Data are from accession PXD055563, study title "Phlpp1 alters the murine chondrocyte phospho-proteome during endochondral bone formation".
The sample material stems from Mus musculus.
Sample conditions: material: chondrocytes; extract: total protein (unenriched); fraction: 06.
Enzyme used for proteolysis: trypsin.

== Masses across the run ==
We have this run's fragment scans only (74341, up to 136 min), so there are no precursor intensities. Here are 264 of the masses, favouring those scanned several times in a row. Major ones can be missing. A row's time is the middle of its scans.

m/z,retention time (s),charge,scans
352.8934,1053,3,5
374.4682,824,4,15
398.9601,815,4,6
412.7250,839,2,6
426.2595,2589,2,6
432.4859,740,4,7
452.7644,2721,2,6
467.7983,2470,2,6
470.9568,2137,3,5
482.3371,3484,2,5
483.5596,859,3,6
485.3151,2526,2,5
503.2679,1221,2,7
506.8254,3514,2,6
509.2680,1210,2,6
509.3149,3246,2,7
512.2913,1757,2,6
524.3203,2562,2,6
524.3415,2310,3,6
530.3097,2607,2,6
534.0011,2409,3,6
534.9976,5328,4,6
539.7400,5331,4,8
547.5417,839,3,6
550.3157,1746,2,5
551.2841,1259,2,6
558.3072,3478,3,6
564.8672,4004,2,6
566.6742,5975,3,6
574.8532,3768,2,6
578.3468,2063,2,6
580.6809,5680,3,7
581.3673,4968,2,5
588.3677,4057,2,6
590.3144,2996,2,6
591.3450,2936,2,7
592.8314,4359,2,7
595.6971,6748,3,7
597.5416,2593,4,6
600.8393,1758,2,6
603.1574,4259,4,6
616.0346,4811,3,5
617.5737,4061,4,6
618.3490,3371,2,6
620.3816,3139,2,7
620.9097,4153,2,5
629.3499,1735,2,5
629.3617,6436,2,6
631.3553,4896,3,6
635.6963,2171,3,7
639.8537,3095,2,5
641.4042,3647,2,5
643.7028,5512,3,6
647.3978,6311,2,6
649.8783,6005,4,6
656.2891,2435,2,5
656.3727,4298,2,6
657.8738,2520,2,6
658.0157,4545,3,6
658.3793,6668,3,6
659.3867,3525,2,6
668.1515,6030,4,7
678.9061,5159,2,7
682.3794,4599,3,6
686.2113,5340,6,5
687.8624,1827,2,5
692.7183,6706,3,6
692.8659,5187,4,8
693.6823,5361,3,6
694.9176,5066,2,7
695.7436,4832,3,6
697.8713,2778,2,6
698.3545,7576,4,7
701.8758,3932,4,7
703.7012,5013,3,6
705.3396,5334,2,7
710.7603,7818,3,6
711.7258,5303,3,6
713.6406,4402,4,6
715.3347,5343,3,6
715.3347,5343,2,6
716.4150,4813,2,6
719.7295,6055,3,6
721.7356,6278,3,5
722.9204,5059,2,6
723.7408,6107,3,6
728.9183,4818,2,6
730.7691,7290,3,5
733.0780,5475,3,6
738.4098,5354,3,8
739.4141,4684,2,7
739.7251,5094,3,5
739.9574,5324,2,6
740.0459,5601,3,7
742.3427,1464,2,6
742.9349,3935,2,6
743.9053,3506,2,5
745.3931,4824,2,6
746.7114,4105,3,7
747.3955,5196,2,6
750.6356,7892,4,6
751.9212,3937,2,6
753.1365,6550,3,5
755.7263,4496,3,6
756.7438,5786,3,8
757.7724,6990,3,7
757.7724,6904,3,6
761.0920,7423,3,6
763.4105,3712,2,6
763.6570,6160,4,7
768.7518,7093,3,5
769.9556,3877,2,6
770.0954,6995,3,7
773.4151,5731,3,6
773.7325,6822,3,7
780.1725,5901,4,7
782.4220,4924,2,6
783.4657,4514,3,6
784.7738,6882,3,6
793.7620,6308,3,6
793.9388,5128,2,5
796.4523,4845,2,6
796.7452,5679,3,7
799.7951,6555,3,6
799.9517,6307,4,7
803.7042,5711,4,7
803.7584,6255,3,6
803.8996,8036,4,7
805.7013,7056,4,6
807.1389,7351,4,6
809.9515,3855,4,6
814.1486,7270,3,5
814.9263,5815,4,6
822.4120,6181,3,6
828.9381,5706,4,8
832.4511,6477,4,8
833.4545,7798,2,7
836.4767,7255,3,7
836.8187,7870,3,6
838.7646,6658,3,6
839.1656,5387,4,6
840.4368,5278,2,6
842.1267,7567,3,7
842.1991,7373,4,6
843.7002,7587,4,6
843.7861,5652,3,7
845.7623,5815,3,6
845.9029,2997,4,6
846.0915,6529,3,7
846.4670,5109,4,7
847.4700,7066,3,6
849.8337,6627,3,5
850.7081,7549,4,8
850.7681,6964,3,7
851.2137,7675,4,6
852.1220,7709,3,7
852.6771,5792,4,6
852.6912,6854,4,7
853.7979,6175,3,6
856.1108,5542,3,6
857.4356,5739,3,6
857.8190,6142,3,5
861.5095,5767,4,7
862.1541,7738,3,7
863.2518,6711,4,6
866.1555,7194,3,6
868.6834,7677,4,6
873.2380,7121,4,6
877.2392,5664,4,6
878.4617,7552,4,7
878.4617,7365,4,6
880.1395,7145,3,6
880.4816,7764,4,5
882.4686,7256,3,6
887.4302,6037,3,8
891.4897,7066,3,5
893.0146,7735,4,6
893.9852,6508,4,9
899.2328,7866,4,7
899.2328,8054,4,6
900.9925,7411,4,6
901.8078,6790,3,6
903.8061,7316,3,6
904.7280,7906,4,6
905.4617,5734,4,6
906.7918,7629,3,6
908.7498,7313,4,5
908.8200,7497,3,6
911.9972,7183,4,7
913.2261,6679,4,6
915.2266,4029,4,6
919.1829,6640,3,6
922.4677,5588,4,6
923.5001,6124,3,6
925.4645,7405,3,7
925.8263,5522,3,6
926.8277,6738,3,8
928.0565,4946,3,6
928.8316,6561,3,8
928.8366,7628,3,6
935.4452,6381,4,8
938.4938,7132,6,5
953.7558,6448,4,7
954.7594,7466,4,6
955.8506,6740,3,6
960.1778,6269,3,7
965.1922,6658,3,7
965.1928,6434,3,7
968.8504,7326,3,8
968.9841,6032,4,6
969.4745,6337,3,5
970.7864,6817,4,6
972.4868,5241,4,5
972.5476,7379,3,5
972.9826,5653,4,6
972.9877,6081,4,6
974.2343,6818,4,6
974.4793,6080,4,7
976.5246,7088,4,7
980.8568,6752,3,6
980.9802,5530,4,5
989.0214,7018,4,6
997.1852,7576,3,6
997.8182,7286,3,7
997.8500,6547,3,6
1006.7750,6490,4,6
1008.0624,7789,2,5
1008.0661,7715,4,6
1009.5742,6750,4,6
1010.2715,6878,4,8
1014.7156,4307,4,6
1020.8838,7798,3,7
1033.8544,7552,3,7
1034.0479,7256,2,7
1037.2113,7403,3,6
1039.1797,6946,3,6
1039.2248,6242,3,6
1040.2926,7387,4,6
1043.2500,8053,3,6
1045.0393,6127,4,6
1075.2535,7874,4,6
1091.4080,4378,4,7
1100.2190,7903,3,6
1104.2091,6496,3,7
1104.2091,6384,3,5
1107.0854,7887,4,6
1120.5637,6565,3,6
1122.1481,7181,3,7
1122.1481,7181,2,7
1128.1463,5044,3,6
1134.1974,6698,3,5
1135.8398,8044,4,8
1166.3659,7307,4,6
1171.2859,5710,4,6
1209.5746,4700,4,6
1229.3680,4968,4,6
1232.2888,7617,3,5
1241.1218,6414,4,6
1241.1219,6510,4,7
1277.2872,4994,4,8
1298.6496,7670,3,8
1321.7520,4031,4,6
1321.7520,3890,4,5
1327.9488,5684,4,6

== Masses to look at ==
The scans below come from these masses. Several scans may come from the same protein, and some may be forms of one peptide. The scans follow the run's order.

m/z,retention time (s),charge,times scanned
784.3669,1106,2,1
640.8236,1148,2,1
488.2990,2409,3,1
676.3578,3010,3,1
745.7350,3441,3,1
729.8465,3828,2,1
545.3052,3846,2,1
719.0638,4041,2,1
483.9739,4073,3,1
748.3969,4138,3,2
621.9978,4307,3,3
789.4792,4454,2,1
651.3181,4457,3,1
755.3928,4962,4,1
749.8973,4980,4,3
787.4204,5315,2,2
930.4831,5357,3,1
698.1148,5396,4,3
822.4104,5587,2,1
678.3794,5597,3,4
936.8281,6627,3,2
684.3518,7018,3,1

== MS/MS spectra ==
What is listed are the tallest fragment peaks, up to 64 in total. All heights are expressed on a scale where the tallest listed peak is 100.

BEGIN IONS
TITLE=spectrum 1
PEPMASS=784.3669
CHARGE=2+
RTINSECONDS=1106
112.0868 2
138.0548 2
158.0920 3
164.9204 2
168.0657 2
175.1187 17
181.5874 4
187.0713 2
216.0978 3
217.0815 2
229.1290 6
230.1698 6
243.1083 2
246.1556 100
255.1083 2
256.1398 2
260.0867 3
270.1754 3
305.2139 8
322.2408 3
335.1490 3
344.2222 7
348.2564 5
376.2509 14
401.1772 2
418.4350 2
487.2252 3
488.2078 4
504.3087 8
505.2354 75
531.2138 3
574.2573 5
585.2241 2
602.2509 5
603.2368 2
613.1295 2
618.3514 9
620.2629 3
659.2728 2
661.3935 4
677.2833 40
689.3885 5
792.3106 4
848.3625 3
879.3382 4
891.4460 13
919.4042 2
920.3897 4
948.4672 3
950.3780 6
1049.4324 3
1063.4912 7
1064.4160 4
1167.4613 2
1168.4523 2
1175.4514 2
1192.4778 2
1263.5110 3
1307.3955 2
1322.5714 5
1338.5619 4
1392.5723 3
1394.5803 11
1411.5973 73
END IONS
Labelled peaks:
| m/z | ion |
|---|---|
| 175.1187 | y1 |
| 246.1556 | y2 |
| 505.2354 | y5 |
| 620.2629 | y6 |
| 677.2833 | y7 |
| 792.3106 | y8 |
| 879.3382 | y9 |
| 950.3780 | y10 |
| 1064.4160 | y11 |
| 1192.4778 | y12 |
| 376.2509 | b1 |
| 504.3087 | b2 |
| 618.3514 | b3 |
| 689.3885 | b4 |
| 891.4460 | b6 |
| 948.4672 | b7 |
| 1063.4912 | b8 |
| 1322.5714 | b11 |
| 158.0920 | y1-NH3 |
| 229.1290 | y2-NH3 |
| 401.1772 | y4-NH3 |
| 487.2252 | y5-H2O |
| 488.2078 | y5-NH3 |
| 602.2509 | y6-H2O |
| 603.2368 | y6-NH3 |
| 659.2728 | y7-H2O |
| 1175.4514 | y12-NH3 |
| 348.2564 | a1 |
| 661.3935 | a4 |
| 187.0713 | internal DA |
| 243.1083 | internal QN |
| 260.0867 | internal SDG |
| 112.0868 | imm. R-NH3 |
| 305.2139 | intact tag |
Matches:
1) [TMTpro]-AQNASDGN[Deamidated]SGDAR (0.99)
Source protein: Immunity-related GTPase family Q protein (Irgq, Q8VIM9)

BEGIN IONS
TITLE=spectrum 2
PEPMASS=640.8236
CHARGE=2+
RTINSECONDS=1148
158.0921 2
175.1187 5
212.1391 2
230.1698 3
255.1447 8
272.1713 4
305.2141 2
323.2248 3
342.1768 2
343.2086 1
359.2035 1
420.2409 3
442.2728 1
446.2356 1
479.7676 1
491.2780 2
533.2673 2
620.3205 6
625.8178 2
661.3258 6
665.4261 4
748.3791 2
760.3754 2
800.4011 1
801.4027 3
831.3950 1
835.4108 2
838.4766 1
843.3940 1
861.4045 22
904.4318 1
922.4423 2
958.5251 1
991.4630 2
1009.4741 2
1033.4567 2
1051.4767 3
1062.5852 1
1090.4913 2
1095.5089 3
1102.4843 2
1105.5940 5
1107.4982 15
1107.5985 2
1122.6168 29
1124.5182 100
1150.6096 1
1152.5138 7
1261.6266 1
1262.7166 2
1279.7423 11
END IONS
Labelled peaks:
| m/z | ion |
|---|---|
| 175.1187 | y1 |
| 272.1713 | y2 |
| 359.2035 | y3 |
| 446.2356 | y4 |
| 533.2673 | y5 |
| 661.3258 | y6 |
| 861.4045 | y8 |
| 420.2409 | b1 |
| 491.2780 | b2 |
| 620.3205 | b3 |
| 748.3791 | b4 |
| 835.4108 | b5 |
| 922.4423 | b6 |
| 1009.4741 | b7 |
| 158.0921 | y1-NH3 |
| 255.1447 | y2-NH3 |
| 342.1768 | y3-NH3 |
| 843.3940 | y8-H2O |
| 904.4318 | b6-H2O |
| 991.4630 | b7-H2O |
| 305.2141 | intact tag |
Matches:
1) [TMTpro]-DAEQSSSPR (0.99)
Source protein: Nuclear factor 1 C-type (Nfic, P70255)

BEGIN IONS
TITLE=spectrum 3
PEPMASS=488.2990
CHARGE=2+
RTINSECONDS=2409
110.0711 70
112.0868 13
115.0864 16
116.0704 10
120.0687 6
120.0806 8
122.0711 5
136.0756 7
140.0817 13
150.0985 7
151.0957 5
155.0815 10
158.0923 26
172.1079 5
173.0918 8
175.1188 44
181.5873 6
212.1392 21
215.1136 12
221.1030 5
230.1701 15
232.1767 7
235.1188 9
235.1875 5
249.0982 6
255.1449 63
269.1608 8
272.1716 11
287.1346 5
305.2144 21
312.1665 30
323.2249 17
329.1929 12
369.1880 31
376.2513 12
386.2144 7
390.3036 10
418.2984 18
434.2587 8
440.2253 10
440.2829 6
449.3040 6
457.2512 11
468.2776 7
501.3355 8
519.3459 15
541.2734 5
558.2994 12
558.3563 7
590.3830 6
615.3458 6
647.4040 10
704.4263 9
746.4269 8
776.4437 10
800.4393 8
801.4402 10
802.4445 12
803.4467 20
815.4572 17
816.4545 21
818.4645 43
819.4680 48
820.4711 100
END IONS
Labelled peaks:
| m/z | ion |
|---|---|
| 175.1188 | y1 |
| 272.1716 | y2 |
| 329.1929 | y3 |
| 386.2144 | y4 |
| 457.2512 | y5 |
| 558.2994 | y6 |
| 418.2984 | b1 |
| 519.3459 | b2 |
| 590.3830 | b3 |
| 647.4040 | b4 |
| 704.4263 | b5 |
| 158.0923 | y1-NH3 |
| 255.1449 | y2-NH3 |
| 312.1665 | y3-NH3 |
| 369.1880 | y4-NH3 |
| 440.2253 | y5-NH3 |
| 541.2734 | y6-NH3 |
| 501.3355 | b2-H2O |
| 390.3036 | a1 |
| 287.1346 | internal TAGG |
| 112.0868 | imm. R-NH3 |
| 305.2144 | intact tag |
Matches:
1) [TMTpro]-LTAGGPR (0.99)
Source protein: E3 ubiquitin-protein ligase AMFR (Amfr, Q9R049)

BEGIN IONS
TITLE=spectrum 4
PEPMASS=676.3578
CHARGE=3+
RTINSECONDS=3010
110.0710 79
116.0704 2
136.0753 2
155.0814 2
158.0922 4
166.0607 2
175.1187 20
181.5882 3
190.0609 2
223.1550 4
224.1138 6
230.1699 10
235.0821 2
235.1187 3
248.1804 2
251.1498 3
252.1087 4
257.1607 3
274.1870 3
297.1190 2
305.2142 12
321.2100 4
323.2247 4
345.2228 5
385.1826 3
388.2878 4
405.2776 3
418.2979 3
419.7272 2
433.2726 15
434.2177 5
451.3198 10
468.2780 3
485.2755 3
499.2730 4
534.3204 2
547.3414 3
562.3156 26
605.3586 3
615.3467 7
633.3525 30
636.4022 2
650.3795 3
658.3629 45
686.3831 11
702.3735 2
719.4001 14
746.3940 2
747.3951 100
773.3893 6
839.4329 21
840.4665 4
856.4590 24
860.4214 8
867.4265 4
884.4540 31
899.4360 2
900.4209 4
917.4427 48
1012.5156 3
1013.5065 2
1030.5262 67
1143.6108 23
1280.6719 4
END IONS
Labelled peaks:
| m/z | ion |
|---|---|
| 175.1187 | y1 |
| 274.1870 | y2 |
| 345.2228 | y3 |
| 658.3629 | y6 |
| 773.3893 | y7 |
| 860.4214 | y8 |
| 917.4427 | y9 |
| 1030.5262 | y10 |
| 1143.6108 | y11 |
| 1280.6719 | y12 |
| 433.2726 | b1 |
| 562.3156 | b2 |
| 633.3525 | b3 |
| 747.3951 | b4 |
| 884.4540 | b5 |
| 499.2730 | b6++ |
| 158.0922 | y1-NH3 |
| 257.1607 | y2-NH3 |
| 899.4360 | y9-H2O |
| 900.4209 | y9-NH3 |
| 1012.5156 | y10-H2O |
| 1013.5065 | y10-NH3 |
| 615.3467 | b3-H2O |
| 867.4265 | b5-NH3 |
| 434.2177 | b5-NH3++ |
| 405.2776 | a1 |
| 534.3204 | a2 |
| 605.3586 | a3 |
| 719.4001 | a4 |
| 856.4590 | a5 |
| 223.1550 | internal HL-CO |
| 224.1138 | internal NH-CO |
| 251.1498 | internal HL |
| 252.1087 | internal NH |
| 385.1826 | internal GQQA |
| 110.0710 | imm. H |
| 305.2142 | intact tag |
Matches:
1) [TMTpro]-QEANHLLGSDGQQAVR (0.99)
Source protein: Zinc finger transcription factor Trps1 (Trps1, Q925H1)

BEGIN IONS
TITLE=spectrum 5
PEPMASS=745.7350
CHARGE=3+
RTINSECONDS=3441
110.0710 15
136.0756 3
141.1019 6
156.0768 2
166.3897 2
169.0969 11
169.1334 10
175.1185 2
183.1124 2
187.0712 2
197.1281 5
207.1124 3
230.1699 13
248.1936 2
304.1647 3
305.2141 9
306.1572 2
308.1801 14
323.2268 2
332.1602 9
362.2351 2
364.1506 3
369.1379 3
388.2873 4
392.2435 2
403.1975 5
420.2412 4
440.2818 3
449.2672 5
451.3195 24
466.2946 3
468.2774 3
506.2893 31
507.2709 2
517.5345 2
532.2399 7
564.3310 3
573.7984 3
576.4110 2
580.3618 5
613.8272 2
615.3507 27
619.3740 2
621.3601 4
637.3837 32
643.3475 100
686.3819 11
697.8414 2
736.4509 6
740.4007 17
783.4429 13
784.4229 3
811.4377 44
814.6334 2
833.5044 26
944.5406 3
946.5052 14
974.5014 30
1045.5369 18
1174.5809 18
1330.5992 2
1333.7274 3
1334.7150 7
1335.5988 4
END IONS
Labelled peaks:
| m/z | ion |
|---|---|
| 451.3195 | y1 |
| 580.3618 | y2 |
| 637.3837 | y3 |
| 736.4509 | y4 |
| 833.5044 | y5 |
| 362.2351 | b1 |
| 449.2672 | b2 |
| 506.2893 | b3 |
| 643.3475 | b4 |
| 740.4007 | b5 |
| 811.4377 | b6 |
| 974.5014 | b7 |
| 1045.5369 | b8 |
| 1174.5809 | b9 |
| 619.3740 | y3-H2O |
| 944.5406 | y6-H2O |
| 615.3507 | a4 |
| 783.4429 | a6 |
| 946.5052 | a7 |
| 141.1019 | internal PA-CO |
| 169.0969 | internal PA |
| 169.1334 | internal PV-CO |
| 187.0712 | internal GE |
| 197.1281 | internal PV |
| 306.1572 | internal HPA |
| 332.1602 | internal PAY |
| 364.1506 | internal YAE |
| 403.1975 | internal PAYA |
| 532.2399 | internal PAYAE |
| 110.0710 | imm. H |
| 136.0756 | imm. Y |
| 305.2141 | intact tag |
Matches:
1) [TMTpro]-GSGHPAYAEVEPVGEK[TMTpro] (0.99)
Source protein: Plexin domain-containing protein 2 (Plxdc2, Q9DC11)

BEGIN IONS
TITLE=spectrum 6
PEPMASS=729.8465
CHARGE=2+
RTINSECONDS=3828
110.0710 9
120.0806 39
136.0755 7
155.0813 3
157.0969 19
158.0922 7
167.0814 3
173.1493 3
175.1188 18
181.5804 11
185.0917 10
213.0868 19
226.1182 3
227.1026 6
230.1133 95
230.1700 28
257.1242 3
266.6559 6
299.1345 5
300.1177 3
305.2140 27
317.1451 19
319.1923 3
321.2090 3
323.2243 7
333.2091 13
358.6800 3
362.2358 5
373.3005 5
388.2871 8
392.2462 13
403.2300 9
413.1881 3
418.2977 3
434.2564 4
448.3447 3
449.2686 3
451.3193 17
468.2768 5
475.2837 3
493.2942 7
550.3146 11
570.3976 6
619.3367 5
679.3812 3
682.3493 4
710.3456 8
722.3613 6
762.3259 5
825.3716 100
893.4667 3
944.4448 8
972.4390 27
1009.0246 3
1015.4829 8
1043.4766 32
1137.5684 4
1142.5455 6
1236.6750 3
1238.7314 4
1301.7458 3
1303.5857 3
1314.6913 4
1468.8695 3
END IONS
Labelled peaks:
| m/z | ion |
|---|---|
| 230.1133 | y2 |
| 317.1451 | y3 |
| 392.2462 | b1 |
| 493.2942 | b2 |
| 550.3146 | b3 |
| 710.3456 | b4 |
| 825.3716 | b5 |
| 972.4390 | b6 |
| 1043.4766 | b7 |
| 1142.5455 | b8 |
| 213.0868 | y2-NH3 |
| 299.1345 | y3-H2O |
| 300.1177 | y3-NH3 |
| 475.2837 | b2-H2O |
| 682.3493 | a4 |
| 944.4448 | a6 |
| 1015.4829 | a7 |
| 157.0969 | internal SP-CO |
| 167.0814 | internal SP-H2O |
| 185.0917 | internal SP |
| 120.0806 | imm. F |
| 305.2140 | intact tag |
Matches:
1) [TMTpro]-STGC[Carbamidomethyl]DFAVSPN (0.99)
Source protein: Succinyl-CoA:3-ketoacid coenzyme A transferase 1, mitochondrial (Oxct1, Q9D0K2)

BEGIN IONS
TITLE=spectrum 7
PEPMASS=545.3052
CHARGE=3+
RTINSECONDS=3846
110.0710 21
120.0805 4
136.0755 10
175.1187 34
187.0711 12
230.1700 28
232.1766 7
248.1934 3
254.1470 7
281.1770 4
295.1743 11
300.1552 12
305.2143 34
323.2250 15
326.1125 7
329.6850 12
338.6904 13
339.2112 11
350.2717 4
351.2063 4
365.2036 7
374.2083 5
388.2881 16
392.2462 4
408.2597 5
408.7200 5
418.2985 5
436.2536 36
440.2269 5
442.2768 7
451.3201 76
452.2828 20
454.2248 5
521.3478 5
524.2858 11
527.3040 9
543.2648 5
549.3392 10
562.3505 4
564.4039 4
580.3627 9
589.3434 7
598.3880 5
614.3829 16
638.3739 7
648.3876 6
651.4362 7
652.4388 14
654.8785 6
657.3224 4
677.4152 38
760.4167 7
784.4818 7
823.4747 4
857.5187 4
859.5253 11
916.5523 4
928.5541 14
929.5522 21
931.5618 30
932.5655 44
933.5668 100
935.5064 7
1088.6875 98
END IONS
Labelled peaks:
| m/z | ion |
|---|---|
| 451.3201 | y1 |
| 614.3829 | y2 |
| 452.2828 | b1 |
| 589.3434 | b2 |
| 295.1743 | b2++ |
| 338.6904 | b3++ |
| 374.2083 | b4++ |
| 454.2248 | b5++ |
| 329.6850 | b3-H2O++ |
| 365.2036 | b4-H2O++ |
| 110.0710 | imm. H |
| 120.0805 | imm. F |
| 136.0755 | imm. Y |
| 305.2143 | intact tag |
Matches:
1) [TMTpro]-FHSAC[Carbamidomethyl]LYK[TMTpro] (0.99)
Source protein: E3 ubiquitin-protein ligase listerin (Ltn1, Q6A009)

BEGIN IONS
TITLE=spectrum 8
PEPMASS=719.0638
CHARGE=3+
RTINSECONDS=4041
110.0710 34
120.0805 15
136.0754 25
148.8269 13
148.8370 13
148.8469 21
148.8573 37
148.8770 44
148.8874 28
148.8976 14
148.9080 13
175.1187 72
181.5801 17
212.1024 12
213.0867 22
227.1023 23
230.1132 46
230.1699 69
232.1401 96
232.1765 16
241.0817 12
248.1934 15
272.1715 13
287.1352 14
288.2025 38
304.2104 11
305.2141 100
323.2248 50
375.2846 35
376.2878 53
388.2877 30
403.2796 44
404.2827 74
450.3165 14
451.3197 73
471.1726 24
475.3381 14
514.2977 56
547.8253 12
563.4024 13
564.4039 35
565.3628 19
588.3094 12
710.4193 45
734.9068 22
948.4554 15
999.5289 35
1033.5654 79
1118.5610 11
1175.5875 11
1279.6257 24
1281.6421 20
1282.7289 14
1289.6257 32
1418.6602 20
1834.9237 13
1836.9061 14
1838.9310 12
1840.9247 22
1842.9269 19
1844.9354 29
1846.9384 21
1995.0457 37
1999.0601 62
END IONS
Labelled peaks:
| m/z | ion |
|---|---|
| 175.1187 | y1 |
| 232.1401 | y2 |
| 588.3094 | y5 |
| 948.4554 | y8 |
| 1118.5610 | y10 |
| 1175.5875 | y11 |
| 1289.6257 | y13 |
| 1418.6602 | y14 |
| 547.8253 | b6++ |
| 734.9068 | b9++ |
| 305.2141 | intact tag |
Matches:
1) [TMTpro]-K[TMTpro]EGGGGITC[Carbamidomethyl]VLQDGR (0.99)
Source protein: Oxygen-dependent coproporphyrinogen-III oxidase, mitochondrial (Cpox, P36552)

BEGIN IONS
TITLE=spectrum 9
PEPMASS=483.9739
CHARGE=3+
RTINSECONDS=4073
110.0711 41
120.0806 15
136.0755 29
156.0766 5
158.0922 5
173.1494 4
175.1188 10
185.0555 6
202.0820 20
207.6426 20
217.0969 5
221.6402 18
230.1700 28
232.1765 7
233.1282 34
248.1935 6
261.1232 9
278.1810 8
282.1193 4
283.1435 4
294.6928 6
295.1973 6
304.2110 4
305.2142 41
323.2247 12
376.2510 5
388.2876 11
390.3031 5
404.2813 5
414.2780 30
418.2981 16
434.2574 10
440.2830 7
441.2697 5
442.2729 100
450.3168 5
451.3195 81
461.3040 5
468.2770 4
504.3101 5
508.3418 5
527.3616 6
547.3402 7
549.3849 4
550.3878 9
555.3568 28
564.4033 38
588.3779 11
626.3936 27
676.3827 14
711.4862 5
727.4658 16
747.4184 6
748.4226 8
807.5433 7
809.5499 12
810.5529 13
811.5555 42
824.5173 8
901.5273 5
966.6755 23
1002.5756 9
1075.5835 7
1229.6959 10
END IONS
Labelled peaks:
| m/z | ion |
|---|---|
| 451.3195 | y1 |
| 564.4033 | y2 |
| 727.4658 | y3 |
| 824.5173 | y4 |
| 442.2729 | b1 |
| 221.6402 | b1++ |
| 555.3568 | b2 |
| 278.1810 | b2++ |
| 626.3936 | b3 |
| 414.2780 | a1 |
| 527.3616 | a2 |
| 233.1282 | internal PY-CO |
| 261.1232 | internal PY |
| 110.0711 | imm. H |
| 136.0755 | imm. Y |
| 305.2142 | intact tag |
Matches:
1) [TMTpro]-HLAPYLK[TMTpro] (0.98)
Source protein: E3 ubiquitin-protein ligase listerin (Ltn1, Q6A009)

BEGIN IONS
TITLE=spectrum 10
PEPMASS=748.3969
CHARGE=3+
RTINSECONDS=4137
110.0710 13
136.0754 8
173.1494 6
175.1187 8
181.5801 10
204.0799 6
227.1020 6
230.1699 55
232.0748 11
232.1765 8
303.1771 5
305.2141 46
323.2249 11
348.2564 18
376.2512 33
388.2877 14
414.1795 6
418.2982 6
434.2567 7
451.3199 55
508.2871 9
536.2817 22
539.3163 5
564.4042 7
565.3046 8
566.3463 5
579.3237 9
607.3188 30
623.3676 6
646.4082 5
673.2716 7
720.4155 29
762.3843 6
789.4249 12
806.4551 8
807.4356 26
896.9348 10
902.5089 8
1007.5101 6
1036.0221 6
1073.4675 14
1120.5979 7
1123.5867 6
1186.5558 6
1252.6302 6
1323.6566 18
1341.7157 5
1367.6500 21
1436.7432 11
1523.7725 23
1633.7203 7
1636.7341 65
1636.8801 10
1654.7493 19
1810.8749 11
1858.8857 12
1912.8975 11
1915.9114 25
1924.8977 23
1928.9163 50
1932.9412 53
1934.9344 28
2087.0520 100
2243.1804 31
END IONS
Labelled peaks:
| m/z | ion |
|---|---|
| 451.3199 | y1 |
| 566.3463 | y2 |
| 623.3676 | y3 |
| 1123.5867 | y7 |
| 1252.6302 | y8 |
| 1323.6566 | y9 |
| 1436.7432 | y10 |
| 376.2512 | b1 |
| 536.2817 | b2 |
| 607.3188 | b3 |
| 807.4356 | b5 |
| 1120.5979 | b8 |
| 1367.6500 | b10 |
| 1523.7725 | b11 |
| 762.3843 | b11++ |
| 896.9348 | b14++ |
| 789.4249 | b5-H2O |
| 902.5089 | b6-H2O |
| 348.2564 | a1 |
| 508.2871 | a2 |
| 579.3237 | a3 |
| 2243.1804 | p |
| 305.2141 | intact tag |
Matches:
1) [TMTpro]-AC[Carbamidomethyl]ALSIAESC[Carbamidomethyl]RPGDK[TMTpro] (0.99)
Source protein: Succinate dehydrogenase [ubiquinone] flavoprotein subunit, mitochondrial (Sdha, Q8K2B3)

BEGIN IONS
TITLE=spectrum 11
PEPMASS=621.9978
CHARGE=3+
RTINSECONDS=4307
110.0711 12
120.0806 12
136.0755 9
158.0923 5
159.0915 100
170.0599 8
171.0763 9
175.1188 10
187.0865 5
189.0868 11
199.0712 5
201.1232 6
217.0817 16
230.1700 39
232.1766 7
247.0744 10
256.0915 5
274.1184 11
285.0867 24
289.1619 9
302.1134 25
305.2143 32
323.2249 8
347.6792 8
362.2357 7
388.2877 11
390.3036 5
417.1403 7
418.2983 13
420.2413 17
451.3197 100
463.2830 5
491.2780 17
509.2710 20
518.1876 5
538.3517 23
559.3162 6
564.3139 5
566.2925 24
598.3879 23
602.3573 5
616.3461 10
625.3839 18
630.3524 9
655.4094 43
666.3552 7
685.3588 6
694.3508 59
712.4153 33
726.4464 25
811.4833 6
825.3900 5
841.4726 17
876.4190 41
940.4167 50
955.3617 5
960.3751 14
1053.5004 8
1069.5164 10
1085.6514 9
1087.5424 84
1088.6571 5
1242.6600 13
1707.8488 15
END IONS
Labelled peaks:
| m/z | ion |
|---|---|
| 451.3197 | y1 |
| 538.3517 | y2 |
| 625.3839 | y3 |
| 712.4153 | y4 |
| 811.4833 | y5 |
| 362.2357 | b1 |
| 509.2710 | b2 |
| 566.2925 | b3 |
| 694.3508 | b5 |
| 825.3900 | b6 |
| 940.4167 | b7 |
| 1053.5004 | b8 |
| 559.3162 | b4-CH4SO |
| 630.3524 | b5-CH4SO |
| 876.4190 | b7-CH4SO |
| 666.3552 | a5 |
| 305.2143 | intact tag |
Matches:
1) [TMTpro]-GM[Oxidation]GGAMDLVSSSK[TMTpro] (0.99)
Source protein: Succinyl-CoA:3-ketoacid coenzyme A transferase 1, mitochondrial (Oxct1, Q9D0K2)

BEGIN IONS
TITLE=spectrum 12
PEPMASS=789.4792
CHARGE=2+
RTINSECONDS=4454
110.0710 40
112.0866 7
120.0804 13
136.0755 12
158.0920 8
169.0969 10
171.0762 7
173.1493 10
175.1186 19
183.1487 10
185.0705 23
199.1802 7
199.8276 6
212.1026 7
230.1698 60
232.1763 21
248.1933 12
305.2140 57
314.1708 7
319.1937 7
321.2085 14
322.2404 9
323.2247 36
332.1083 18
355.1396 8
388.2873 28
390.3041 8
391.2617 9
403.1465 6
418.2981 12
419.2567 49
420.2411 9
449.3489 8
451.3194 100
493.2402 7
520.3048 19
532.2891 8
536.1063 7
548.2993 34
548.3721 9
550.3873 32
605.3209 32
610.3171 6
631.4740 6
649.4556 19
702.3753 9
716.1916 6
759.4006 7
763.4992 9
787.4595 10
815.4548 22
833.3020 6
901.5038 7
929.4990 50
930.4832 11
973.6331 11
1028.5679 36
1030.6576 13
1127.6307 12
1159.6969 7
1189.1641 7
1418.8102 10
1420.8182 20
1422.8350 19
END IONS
Labelled peaks:
| m/z | ion |
|---|---|
| 451.3194 | y1 |
| 550.3873 | y2 |
| 649.4556 | y3 |
| 763.4992 | y4 |
| 973.6331 | y6 |
| 1030.6576 | y7 |
| 1159.6969 | y8 |
| 419.2567 | b1 |
| 548.2993 | b2 |
| 605.3209 | b3 |
| 702.3753 | b4 |
| 815.4548 | b5 |
| 929.4990 | b6 |
| 1028.5679 | b7 |
| 1127.6307 | b8 |
| 391.2617 | a1 |
| 520.3048 | a2 |
| 787.4595 | a5 |
| 901.5038 | a6 |
| 305.2140 | intact tag |
Matches:
1) [TMTpro]-NEGPLNVVK[TMTpro] (0.99)
Source protein: a variant or close relative of Zinc finger transcription factor Trps1 (Trps1, Q925H1)

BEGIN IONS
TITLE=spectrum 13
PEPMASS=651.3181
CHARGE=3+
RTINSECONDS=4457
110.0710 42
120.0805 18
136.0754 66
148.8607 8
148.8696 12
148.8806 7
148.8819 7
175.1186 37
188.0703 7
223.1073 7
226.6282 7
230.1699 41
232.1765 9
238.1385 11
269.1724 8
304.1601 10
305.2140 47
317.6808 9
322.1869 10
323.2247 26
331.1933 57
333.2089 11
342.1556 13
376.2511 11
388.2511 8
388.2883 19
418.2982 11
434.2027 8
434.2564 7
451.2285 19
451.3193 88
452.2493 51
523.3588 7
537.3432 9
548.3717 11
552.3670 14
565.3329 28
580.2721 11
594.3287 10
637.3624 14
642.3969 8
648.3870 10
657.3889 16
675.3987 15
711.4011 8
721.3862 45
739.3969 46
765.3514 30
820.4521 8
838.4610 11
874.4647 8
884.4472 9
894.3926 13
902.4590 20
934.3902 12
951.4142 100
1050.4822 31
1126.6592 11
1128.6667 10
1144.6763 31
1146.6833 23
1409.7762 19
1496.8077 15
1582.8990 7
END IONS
Labelled peaks:
| m/z | ion |
|---|---|
| 175.1186 | y1 |
| 304.1601 | y2 |
| 451.2285 | y3 |
| 580.2721 | y4 |
| 765.3514 | y6 |
| 894.3926 | y7 |
| 951.4142 | y8 |
| 1050.4822 | y9 |
| 452.2493 | b1 |
| 565.3329 | b2 |
| 739.3969 | b4 |
| 902.4590 | b5 |
| 434.2027 | y3-NH3 |
| 934.3902 | y8-NH3 |
| 675.3987 | b4-CH4SO |
| 721.3862 | b4-H2O |
| 838.4610 | b5-CH4SO |
| 884.4472 | b5-H2O |
| 537.3432 | a2 |
| 711.4011 | a4 |
| 874.4647 | a5 |
| 120.0805 | imm. F |
| 136.0754 | imm. Y |
| 305.2140 | intact tag |
Matches:
1) [TMTpro]-M[Oxidation]ISSYVGENAEFER (0.99)
Source protein: Succinyl-CoA:3-ketoacid coenzyme A transferase 1, mitochondrial (Oxct1, Q9D0K2)

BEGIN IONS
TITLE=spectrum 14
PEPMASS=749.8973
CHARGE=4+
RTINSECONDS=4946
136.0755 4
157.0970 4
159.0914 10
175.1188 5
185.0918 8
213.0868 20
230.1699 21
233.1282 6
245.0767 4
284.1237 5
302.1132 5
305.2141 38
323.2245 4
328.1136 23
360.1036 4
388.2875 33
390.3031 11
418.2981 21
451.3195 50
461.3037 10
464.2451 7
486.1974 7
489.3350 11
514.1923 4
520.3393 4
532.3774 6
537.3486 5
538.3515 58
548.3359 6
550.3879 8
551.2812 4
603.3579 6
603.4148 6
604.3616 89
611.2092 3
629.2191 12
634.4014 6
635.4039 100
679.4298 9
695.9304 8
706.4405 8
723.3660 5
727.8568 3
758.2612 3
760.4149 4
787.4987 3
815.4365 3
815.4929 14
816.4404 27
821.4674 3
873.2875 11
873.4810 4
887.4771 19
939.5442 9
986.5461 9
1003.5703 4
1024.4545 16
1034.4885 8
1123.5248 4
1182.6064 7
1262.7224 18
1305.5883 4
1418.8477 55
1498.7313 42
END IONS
Labelled peaks:
| m/z | ion |
|---|---|
| 451.3195 | y1 |
| 538.3515 | y2 |
| 635.4039 | y3 |
| 706.4405 | y4 |
| 821.4674 | y5 |
| 418.2981 | b1 |
| 489.3350 | b2 |
| 604.3616 | b3 |
| 816.4404 | b5 |
| 887.4771 | b6 |
| 986.5461 | b7 |
| 1418.8477 | b8 |
| 873.4810 | b11++ |
| 520.3393 | y2-H2O |
| 390.3031 | a1 |
| 157.0970 | internal PS-CO |
| 185.0918 | internal PS |
| 213.0868 | internal DP |
| 245.0767 | internal DE |
| 284.1237 | internal ADP |
| 302.1132 | internal DW |
| 328.1136 | internal DPD |
| 360.1036 | internal DED |
| 514.1923 | internal PDDW |
| 532.3774 | internal VK[TMTpro] |
| 603.4148 | internal AVK[TMTpro] |
| 629.2191 | internal PDDWD |
| 758.2612 | internal PDDWDE |
| 760.4149 | internal K[TMTpro]PDD |
| 815.4929 | internal PDAVK[TMTpro] |
| 159.0914 | imm. W |
| 305.2141 | intact tag |
Matches:
1) [TMTpro]-IADPDAVK[TMTpro]PDDWDEDAPSK[TMTpro] (0.99)
Source protein: Calnexin (Canx, P35564)

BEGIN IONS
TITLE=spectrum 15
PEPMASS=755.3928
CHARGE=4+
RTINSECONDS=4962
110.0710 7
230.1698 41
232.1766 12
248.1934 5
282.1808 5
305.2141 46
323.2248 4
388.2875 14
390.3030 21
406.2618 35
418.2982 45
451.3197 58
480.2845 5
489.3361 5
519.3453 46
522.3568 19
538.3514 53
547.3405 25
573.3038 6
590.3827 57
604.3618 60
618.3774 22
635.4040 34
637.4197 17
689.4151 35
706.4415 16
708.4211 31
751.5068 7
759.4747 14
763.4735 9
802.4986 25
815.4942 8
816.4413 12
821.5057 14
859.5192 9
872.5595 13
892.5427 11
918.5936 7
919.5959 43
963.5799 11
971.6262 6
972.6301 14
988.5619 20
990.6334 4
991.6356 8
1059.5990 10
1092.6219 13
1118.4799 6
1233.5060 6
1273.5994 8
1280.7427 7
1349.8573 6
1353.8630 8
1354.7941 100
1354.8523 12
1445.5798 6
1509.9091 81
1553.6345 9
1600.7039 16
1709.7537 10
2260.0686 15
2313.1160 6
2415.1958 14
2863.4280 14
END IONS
Against scan 14, the neutral mass is about 21.98 Da heavier. Shared peaks include that scan's b1, b2, b3, b5, y1, y2, y3 and y4.
Labelled peaks:
| m/z | ion |
|---|---|
| 451.3197 | y1 |
| 538.3514 | y2 |
| 635.4040 | y3 |
| 706.4415 | y4 |
| 1273.5994 | y8 |
| 1600.7039 | y11 |
| 2415.1958 | y16 |
| 418.2982 | b1 |
| 489.3361 | b2 |
| 604.3618 | b3 |
| 816.4413 | b5 |
| 2313.1160 | b15 |
| 618.3774 | y3-NH3 |
| 689.4151 | y4-NH3 |
| 390.3030 | a1 |
| 815.4942 | internal PDAVK[TMTpro] |
| 305.2141 | intact tag |
Matches:
1) [TMTpro]-IADPDAVK[TMTpro]PDDWDEDAPSK[TMTpro] with a sodium ion in place of a proton (+21.982 Da) (unlocalised) (0.90)
Source protein: Calnexin (Canx, P35564)

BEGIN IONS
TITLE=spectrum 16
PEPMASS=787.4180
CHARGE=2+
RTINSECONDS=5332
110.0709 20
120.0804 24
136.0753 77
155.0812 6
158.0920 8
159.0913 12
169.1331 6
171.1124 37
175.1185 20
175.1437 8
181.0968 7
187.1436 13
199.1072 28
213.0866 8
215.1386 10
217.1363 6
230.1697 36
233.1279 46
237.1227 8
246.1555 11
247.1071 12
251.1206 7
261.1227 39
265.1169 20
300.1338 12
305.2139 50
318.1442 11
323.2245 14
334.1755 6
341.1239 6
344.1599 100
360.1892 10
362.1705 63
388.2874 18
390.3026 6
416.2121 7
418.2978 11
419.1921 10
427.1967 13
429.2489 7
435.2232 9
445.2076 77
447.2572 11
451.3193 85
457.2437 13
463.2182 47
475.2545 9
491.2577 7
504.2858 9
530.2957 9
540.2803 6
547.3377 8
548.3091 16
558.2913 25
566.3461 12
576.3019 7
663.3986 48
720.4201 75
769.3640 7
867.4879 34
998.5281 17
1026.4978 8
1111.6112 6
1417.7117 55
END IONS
Labelled peaks:
| m/z | ion |
|---|---|
| 451.3193 | y1 |
| 566.3461 | y2 |
| 663.3986 | y3 |
| 720.4201 | y4 |
| 867.4879 | y5 |
| 998.5281 | y6 |
| 1111.6112 | y7 |
| 199.1072 | b2 |
| 362.1705 | b3 |
| 463.2182 | b4 |
| 576.3019 | b5 |
| 491.2577 | y6-NH3++ |
| 181.0968 | b2-H2O |
| 344.1599 | b3-H2O |
| 445.2076 | b4-H2O |
| 558.2913 | b5-H2O |
| 171.1124 | a2 |
| 334.1755 | a3 |
| 435.2232 | a4 |
| 548.3091 | a5 |
| 155.0812 | internal GP |
| 187.1436 | internal TI-CO |
| 213.0866 | internal PD |
| 215.1386 | internal TI |
| 233.1279 | internal PY-CO |
| 237.1227 | internal YT-CO |
| 247.1071 | internal YT-H2O |
| 261.1227 | internal PY |
| 265.1169 | internal YT |
| 475.2545 | internal PYTI |
| 120.0804 | imm. F |
| 136.0753 | imm. Y |
| 305.2139 | intact tag |
Matches:
1) TPYTIMFGPDK[TMTpro] (0.98)
Source protein: Calnexin (Canx, P35564)

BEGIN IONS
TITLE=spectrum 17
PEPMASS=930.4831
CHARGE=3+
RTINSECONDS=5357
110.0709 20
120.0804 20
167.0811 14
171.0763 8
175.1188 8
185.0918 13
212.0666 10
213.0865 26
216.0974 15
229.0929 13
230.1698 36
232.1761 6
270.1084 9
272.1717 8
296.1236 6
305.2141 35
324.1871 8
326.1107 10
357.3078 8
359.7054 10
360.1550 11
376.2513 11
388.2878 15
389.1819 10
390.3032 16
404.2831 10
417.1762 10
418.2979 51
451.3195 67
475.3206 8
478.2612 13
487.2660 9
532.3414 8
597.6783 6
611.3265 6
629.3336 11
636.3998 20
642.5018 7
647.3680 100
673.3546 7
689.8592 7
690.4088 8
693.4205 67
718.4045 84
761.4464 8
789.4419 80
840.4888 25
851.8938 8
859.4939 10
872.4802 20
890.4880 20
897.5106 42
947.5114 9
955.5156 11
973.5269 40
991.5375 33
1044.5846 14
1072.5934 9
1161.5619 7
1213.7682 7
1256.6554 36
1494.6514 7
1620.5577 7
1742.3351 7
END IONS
Labelled peaks:
| m/z | ion |
|---|---|
| 451.3195 | y1 |
| 636.3998 | y3 |
| 693.4205 | y4 |
| 840.4888 | y5 |
| 897.5106 | y6 |
| 1044.5846 | y7 |
| 1256.6554 | y9 |
| 418.2979 | b1 |
| 475.3206 | b2 |
| 532.3414 | b3 |
| 647.3680 | b4 |
| 718.4045 | b5 |
| 789.4419 | b6 |
| 890.4880 | b7 |
| 991.5375 | b8 |
| 872.4802 | b7-H2O |
| 973.5269 | b8-H2O |
| 1072.5934 | b9-H2O |
| 390.3032 | a1 |
| 690.4088 | a5 |
| 761.4464 | a6 |
| 185.0918 | internal PD-CO |
| 213.0865 | internal PD |
| 216.0974 | internal NT |
| 229.0929 | internal NN |
| 360.1550 | internal PDF |
| 417.1762 | internal PDFG |
| 120.0804 | imm. F |
| 305.2141 | intact tag |
Matches:
1) [TMTpro]-IGGDAATTVNNNTPDFGFGGQK[TMTpro] (0.99)
Source protein: Far upstream element-binding protein 2 (Khsrp, Q3U0V1)

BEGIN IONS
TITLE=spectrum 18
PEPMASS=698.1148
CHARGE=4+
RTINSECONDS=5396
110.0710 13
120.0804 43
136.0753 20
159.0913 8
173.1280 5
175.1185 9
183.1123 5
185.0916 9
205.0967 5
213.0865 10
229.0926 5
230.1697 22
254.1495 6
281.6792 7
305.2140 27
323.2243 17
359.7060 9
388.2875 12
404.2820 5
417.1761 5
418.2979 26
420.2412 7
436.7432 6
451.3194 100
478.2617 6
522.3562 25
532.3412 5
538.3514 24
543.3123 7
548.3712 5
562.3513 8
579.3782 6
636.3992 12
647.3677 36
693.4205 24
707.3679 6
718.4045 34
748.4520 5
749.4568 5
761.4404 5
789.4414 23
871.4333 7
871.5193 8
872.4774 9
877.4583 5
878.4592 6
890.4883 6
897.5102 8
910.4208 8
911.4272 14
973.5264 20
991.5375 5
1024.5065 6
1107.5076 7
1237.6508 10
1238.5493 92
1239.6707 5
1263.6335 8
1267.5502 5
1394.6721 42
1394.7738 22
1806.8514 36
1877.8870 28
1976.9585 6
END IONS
The same neutral mass as scan 17, in a different charge state. The peaks in common include scan 17's b5, b6, b7, b8, y1, y3, y4 and y6.
Labelled peaks:
| m/z | ion |
|---|---|
| 451.3194 | y1 |
| 579.3782 | y2 |
| 636.3992 | y3 |
| 693.4205 | y4 |
| 897.5102 | y6 |
| 418.2979 | b1 |
| 532.3412 | b3 |
| 647.3677 | b4 |
| 718.4045 | b5 |
| 789.4414 | b6 |
| 890.4883 | b7 |
| 991.5375 | b8 |
| 562.3513 | y2-NH3 |
| 281.6792 | y2-NH3++ |
| 872.4774 | b7-H2O |
| 973.5264 | b8-H2O |
| 417.1761 | internal PDFG |
| 120.0804 | imm. F |
| 305.2140 | intact tag |
Matches:
1) [TMTpro]-IGGDAATTVNNNTPDFGFGGQK[TMTpro] (0.99)
Source protein: Far upstream element-binding protein 2 (Khsrp, Q3U0V1)

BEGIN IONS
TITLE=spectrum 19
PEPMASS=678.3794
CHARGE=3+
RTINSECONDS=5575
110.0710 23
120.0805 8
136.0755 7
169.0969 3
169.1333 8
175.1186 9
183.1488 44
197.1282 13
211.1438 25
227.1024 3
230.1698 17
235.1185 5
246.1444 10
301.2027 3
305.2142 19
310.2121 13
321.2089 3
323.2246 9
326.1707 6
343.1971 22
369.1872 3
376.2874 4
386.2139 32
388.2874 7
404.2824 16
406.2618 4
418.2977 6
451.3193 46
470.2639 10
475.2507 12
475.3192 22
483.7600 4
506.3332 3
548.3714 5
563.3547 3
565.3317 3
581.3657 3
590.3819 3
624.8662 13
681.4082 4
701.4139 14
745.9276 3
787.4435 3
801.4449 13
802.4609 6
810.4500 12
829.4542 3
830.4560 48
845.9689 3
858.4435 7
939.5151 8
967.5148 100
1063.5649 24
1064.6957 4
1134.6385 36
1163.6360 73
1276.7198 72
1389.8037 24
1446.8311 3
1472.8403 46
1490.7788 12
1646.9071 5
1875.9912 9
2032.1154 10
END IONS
Labelled peaks: none
Matches: not identified

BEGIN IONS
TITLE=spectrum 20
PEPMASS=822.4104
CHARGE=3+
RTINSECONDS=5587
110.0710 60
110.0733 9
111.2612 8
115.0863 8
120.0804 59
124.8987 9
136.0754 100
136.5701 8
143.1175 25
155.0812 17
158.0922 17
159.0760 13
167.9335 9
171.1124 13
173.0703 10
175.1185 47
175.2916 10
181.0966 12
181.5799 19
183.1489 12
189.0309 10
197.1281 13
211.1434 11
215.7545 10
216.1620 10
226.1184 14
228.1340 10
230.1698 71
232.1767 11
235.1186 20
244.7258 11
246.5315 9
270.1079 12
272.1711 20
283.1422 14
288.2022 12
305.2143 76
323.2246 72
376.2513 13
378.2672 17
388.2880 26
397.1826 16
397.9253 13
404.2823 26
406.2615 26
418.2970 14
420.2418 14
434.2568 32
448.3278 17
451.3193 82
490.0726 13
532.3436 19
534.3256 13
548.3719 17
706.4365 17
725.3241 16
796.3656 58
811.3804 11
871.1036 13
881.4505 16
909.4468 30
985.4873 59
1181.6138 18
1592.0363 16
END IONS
Labelled peaks:
| m/z | ion |
|---|---|
| 175.1185 | y1 |
| 288.2022 | y2 |
| 985.4873 | y9 |
| 1181.6138 | y11 |
| 434.2568 | b1 |
| 725.3241 | b3 |
| 796.3656 | b4 |
| 909.4468 | b5 |
| 158.0922 | y1-NH3 |
| 406.2615 | a1 |
| 881.4505 | a5 |
| 305.2143 | intact tag |
Matches:
1) [TMTpro]-EMC[Carbamidomethyl]ALITC[Carbamidomethyl]PVPAC[Carbamidomethyl]GNPTIR isolated at M+1 (0.90)
Source protein: Cysteine-rich motor neuron 1 protein (Crim1, Q9JLL0)

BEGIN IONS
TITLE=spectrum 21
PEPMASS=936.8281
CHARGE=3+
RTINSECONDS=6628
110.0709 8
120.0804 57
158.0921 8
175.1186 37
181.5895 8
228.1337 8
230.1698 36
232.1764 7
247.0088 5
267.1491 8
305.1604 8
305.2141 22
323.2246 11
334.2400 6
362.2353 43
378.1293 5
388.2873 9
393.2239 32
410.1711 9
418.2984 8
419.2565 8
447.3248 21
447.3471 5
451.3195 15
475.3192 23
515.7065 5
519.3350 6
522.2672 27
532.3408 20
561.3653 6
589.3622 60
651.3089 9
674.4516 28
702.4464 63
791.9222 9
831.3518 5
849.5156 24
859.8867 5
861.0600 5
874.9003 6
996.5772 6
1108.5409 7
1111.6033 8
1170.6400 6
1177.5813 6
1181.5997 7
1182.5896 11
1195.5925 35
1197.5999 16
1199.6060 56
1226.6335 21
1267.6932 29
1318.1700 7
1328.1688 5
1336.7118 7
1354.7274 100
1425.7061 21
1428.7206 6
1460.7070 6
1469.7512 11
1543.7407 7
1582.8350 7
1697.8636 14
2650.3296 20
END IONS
Labelled peaks:
| m/z | ion |
|---|---|
| 175.1186 | y1 |
| 393.2239 | y3 |
| 522.2672 | y4 |
| 651.3089 | y5 |
| 1170.6400 | y7 |
| 1267.6932 | y8 |
| 1354.7274 | y9 |
| 1469.7512 | y10 |
| 1582.8350 | y11 |
| 791.9222 | y11++ |
| 1697.8636 | y12 |
| 362.2353 | b1 |
| 475.3192 | b2 |
| 532.3408 | b3 |
| 589.3622 | b4 |
| 702.4464 | b5 |
| 849.5156 | b6 |
| 996.5772 | b7 |
| 1111.6033 | b8 |
| 1226.6335 | b9 |
| 158.0921 | y1-NH3 |
| 305.1604 | y2-NH3 |
| 1336.7118 | y9-H2O |
| 334.2400 | a1 |
| 447.3248 | a2 |
| 561.3653 | a4 |
| 674.4516 | a5 |
| 228.1337 | internal IGG |
| 378.1293 | internal FDD |
| 410.1711 | internal FFD |
| 120.0804 | imm. F |
| 305.2141 | intact tag |
Matches:
1) [TMTpro]-GIGGIFFDDLDSPSK[TMTpro]EEAFR (0.99)
Source protein: Oxygen-dependent coproporphyrinogen-III oxidase, mitochondrial (Cpox, P36552)

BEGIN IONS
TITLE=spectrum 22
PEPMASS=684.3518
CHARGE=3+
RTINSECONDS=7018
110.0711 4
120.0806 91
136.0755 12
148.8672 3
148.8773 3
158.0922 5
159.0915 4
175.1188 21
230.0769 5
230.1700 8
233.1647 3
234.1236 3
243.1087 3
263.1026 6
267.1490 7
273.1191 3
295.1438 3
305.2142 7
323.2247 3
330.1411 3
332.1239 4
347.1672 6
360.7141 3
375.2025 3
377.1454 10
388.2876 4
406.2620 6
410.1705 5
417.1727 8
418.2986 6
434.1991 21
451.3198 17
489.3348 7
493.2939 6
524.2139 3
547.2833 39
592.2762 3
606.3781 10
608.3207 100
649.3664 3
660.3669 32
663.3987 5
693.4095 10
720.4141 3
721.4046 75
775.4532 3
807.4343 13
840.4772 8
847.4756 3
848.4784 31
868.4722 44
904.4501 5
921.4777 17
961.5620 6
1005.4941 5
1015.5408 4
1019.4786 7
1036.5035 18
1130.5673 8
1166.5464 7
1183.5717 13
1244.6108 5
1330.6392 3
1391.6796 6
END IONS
Labelled peaks:
| m/z | ion |
|---|---|
| 175.1188 | y1 |
| 347.1672 | y3 |
| 434.1991 | y4 |
| 547.2833 | y5 |
| 660.3669 | y6 |
| 807.4343 | y7 |
| 921.4777 | y8 |
| 1036.5035 | y9 |
| 1183.5717 | y10 |
| 1330.6392 | y11 |
| 406.2620 | b1 |
| 493.2939 | b2 |
| 608.3207 | b3 |
| 721.4046 | b4 |
| 868.4722 | b5 |
| 1015.5408 | b6 |
| 1130.5673 | b7 |
| 1244.6108 | b8 |
| 1391.6796 | b9 |
| 158.0922 | y1-NH3 |
| 273.1191 | y2-NH3 |
| 330.1411 | y3-NH3 |
| 417.1727 | y4-NH3 |
| 904.4501 | y8-NH3 |
| 1019.4786 | y9-NH3 |
| 1166.5464 | y10-NH3 |
| 693.4095 | a4 |
| 840.4772 | a5 |
| 230.0769 | internal DN |
| 263.1026 | internal FD |
| 267.1490 | internal FF-CO |
| 295.1438 | internal FF |
| 375.2025 | internal NFI |
| 377.1454 | internal FDN |
| 410.1705 | internal FFD |
| 524.2139 | internal FFDN |
| 120.0806 | imm. F |
| 305.2142 | intact tag |
Matches:
1) [TMTpro]-TSDIFFDNFIISGDR (0.99)
Source protein: Calnexin (Canx, P35564)

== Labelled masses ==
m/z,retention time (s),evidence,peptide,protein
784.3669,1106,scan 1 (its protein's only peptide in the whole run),[TMTpro]-AQNASDGN[Deamidated]SGDAR,Irgq (rests on one peptide)
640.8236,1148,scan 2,[TMTpro]-DAEQSSSPR,Nfic
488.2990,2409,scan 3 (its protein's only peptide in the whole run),[TMTpro]-LTAGGPR,Amfr (rests on one peptide)
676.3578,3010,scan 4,[TMTpro]-QEANHLLGSDGQQAVR,Trps1
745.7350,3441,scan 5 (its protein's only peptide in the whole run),[TMTpro]-GSGHPAYAEVEPVGEK[TMTpro],Plxdc2 (rests on one peptide)
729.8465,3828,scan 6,[TMTpro]-STGC[Carbamidomethyl]DFAVSPN,Oxct1
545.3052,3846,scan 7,[TMTpro]-FHSAC[Carbamidomethyl]LYK[TMTpro],Ltn1
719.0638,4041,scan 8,[TMTpro]-K[TMTpro]EGGGGITC[Carbamidomethyl]VLQDGR,Cpox
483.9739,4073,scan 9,[TMTpro]-HLAPYLK[TMTpro],Ltn1
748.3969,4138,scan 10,[TMTpro]-AC[Carbamidomethyl]ALSIAESC[Carbamidomethyl]RPGDK[TMTpro],Sdha
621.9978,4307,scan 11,[TMTpro]-GM[Oxidation]GGAMDLVSSSK[TMTpro],Oxct1
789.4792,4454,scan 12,[TMTpro]-NEGPLNVVK[TMTpro],a variant or close relative of Trps1
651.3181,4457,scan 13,[TMTpro]-M[Oxidation]ISSYVGENAEFER,Oxct1
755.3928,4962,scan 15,[TMTpro]-IADPDAVK[TMTpro]PDDWDEDAPSK[TMTpro] + a sodium ion in place of a proton (+21.982 Da) (site open),Canx
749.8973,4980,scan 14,[TMTpro]-IADPDAVK[TMTpro]PDDWDEDAPSK[TMTpro],Canx
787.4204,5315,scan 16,TPYTIMFGPDK[TMTpro],Canx
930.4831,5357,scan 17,[TMTpro]-IGGDAATTVNNNTPDFGFGGQK[TMTpro],Khsrp
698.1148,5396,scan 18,[TMTpro]-IGGDAATTVNNNTPDFGFGGQK[TMTpro],Khsrp
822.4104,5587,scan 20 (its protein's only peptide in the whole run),[TMTpro]-EMC[Carbamidomethyl]ALITC[Carbamidomethyl]PVPAC[Carbamidomethyl]GNPTIR isolated at M+1,Crim1 (rests on one peptide)
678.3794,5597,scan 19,unknown,-
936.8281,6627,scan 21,[TMTpro]-GIGGIFFDDLDSPSK[TMTpro]EEAFR,Cpox
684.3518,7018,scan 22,[TMTpro]-TSDIFFDNFIISGDR,Canx

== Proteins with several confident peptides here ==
- Scans 4 and 12: 2 peptides of Zinc finger transcription factor Trps1 (Trps1, Q925H1) or of its close relatives.
- Scans 6, 11 and 13: 3 peptides of Succinyl-CoA:3-ketoacid coenzyme A transferase 1, mitochondrial (Oxct1, Q9D0K2). These scans cover residues 111-124, 422-434 and 501-511 of its 520 residues.
- Scans 7 and 9: 2 peptides of E3 ubiquitin-protein ligase listerin (Ltn1, Q6A009). These scans cover residues 139-145 and 1742-1749 of its 1767 residues.
- Scans 8 and 21: 2 peptides of Oxygen-dependent coproporphyrinogen-III oxidase, mitochondrial (Cpox, P36552). These scans cover residues 173-187 and 322-341 of its 443 residues.
- Scans 14, 15, 16 and 22: 3 peptides of Calnexin (Canx, P35564). These scans cover residues 184-194, 294-312 and 431-445 of its 591 residues.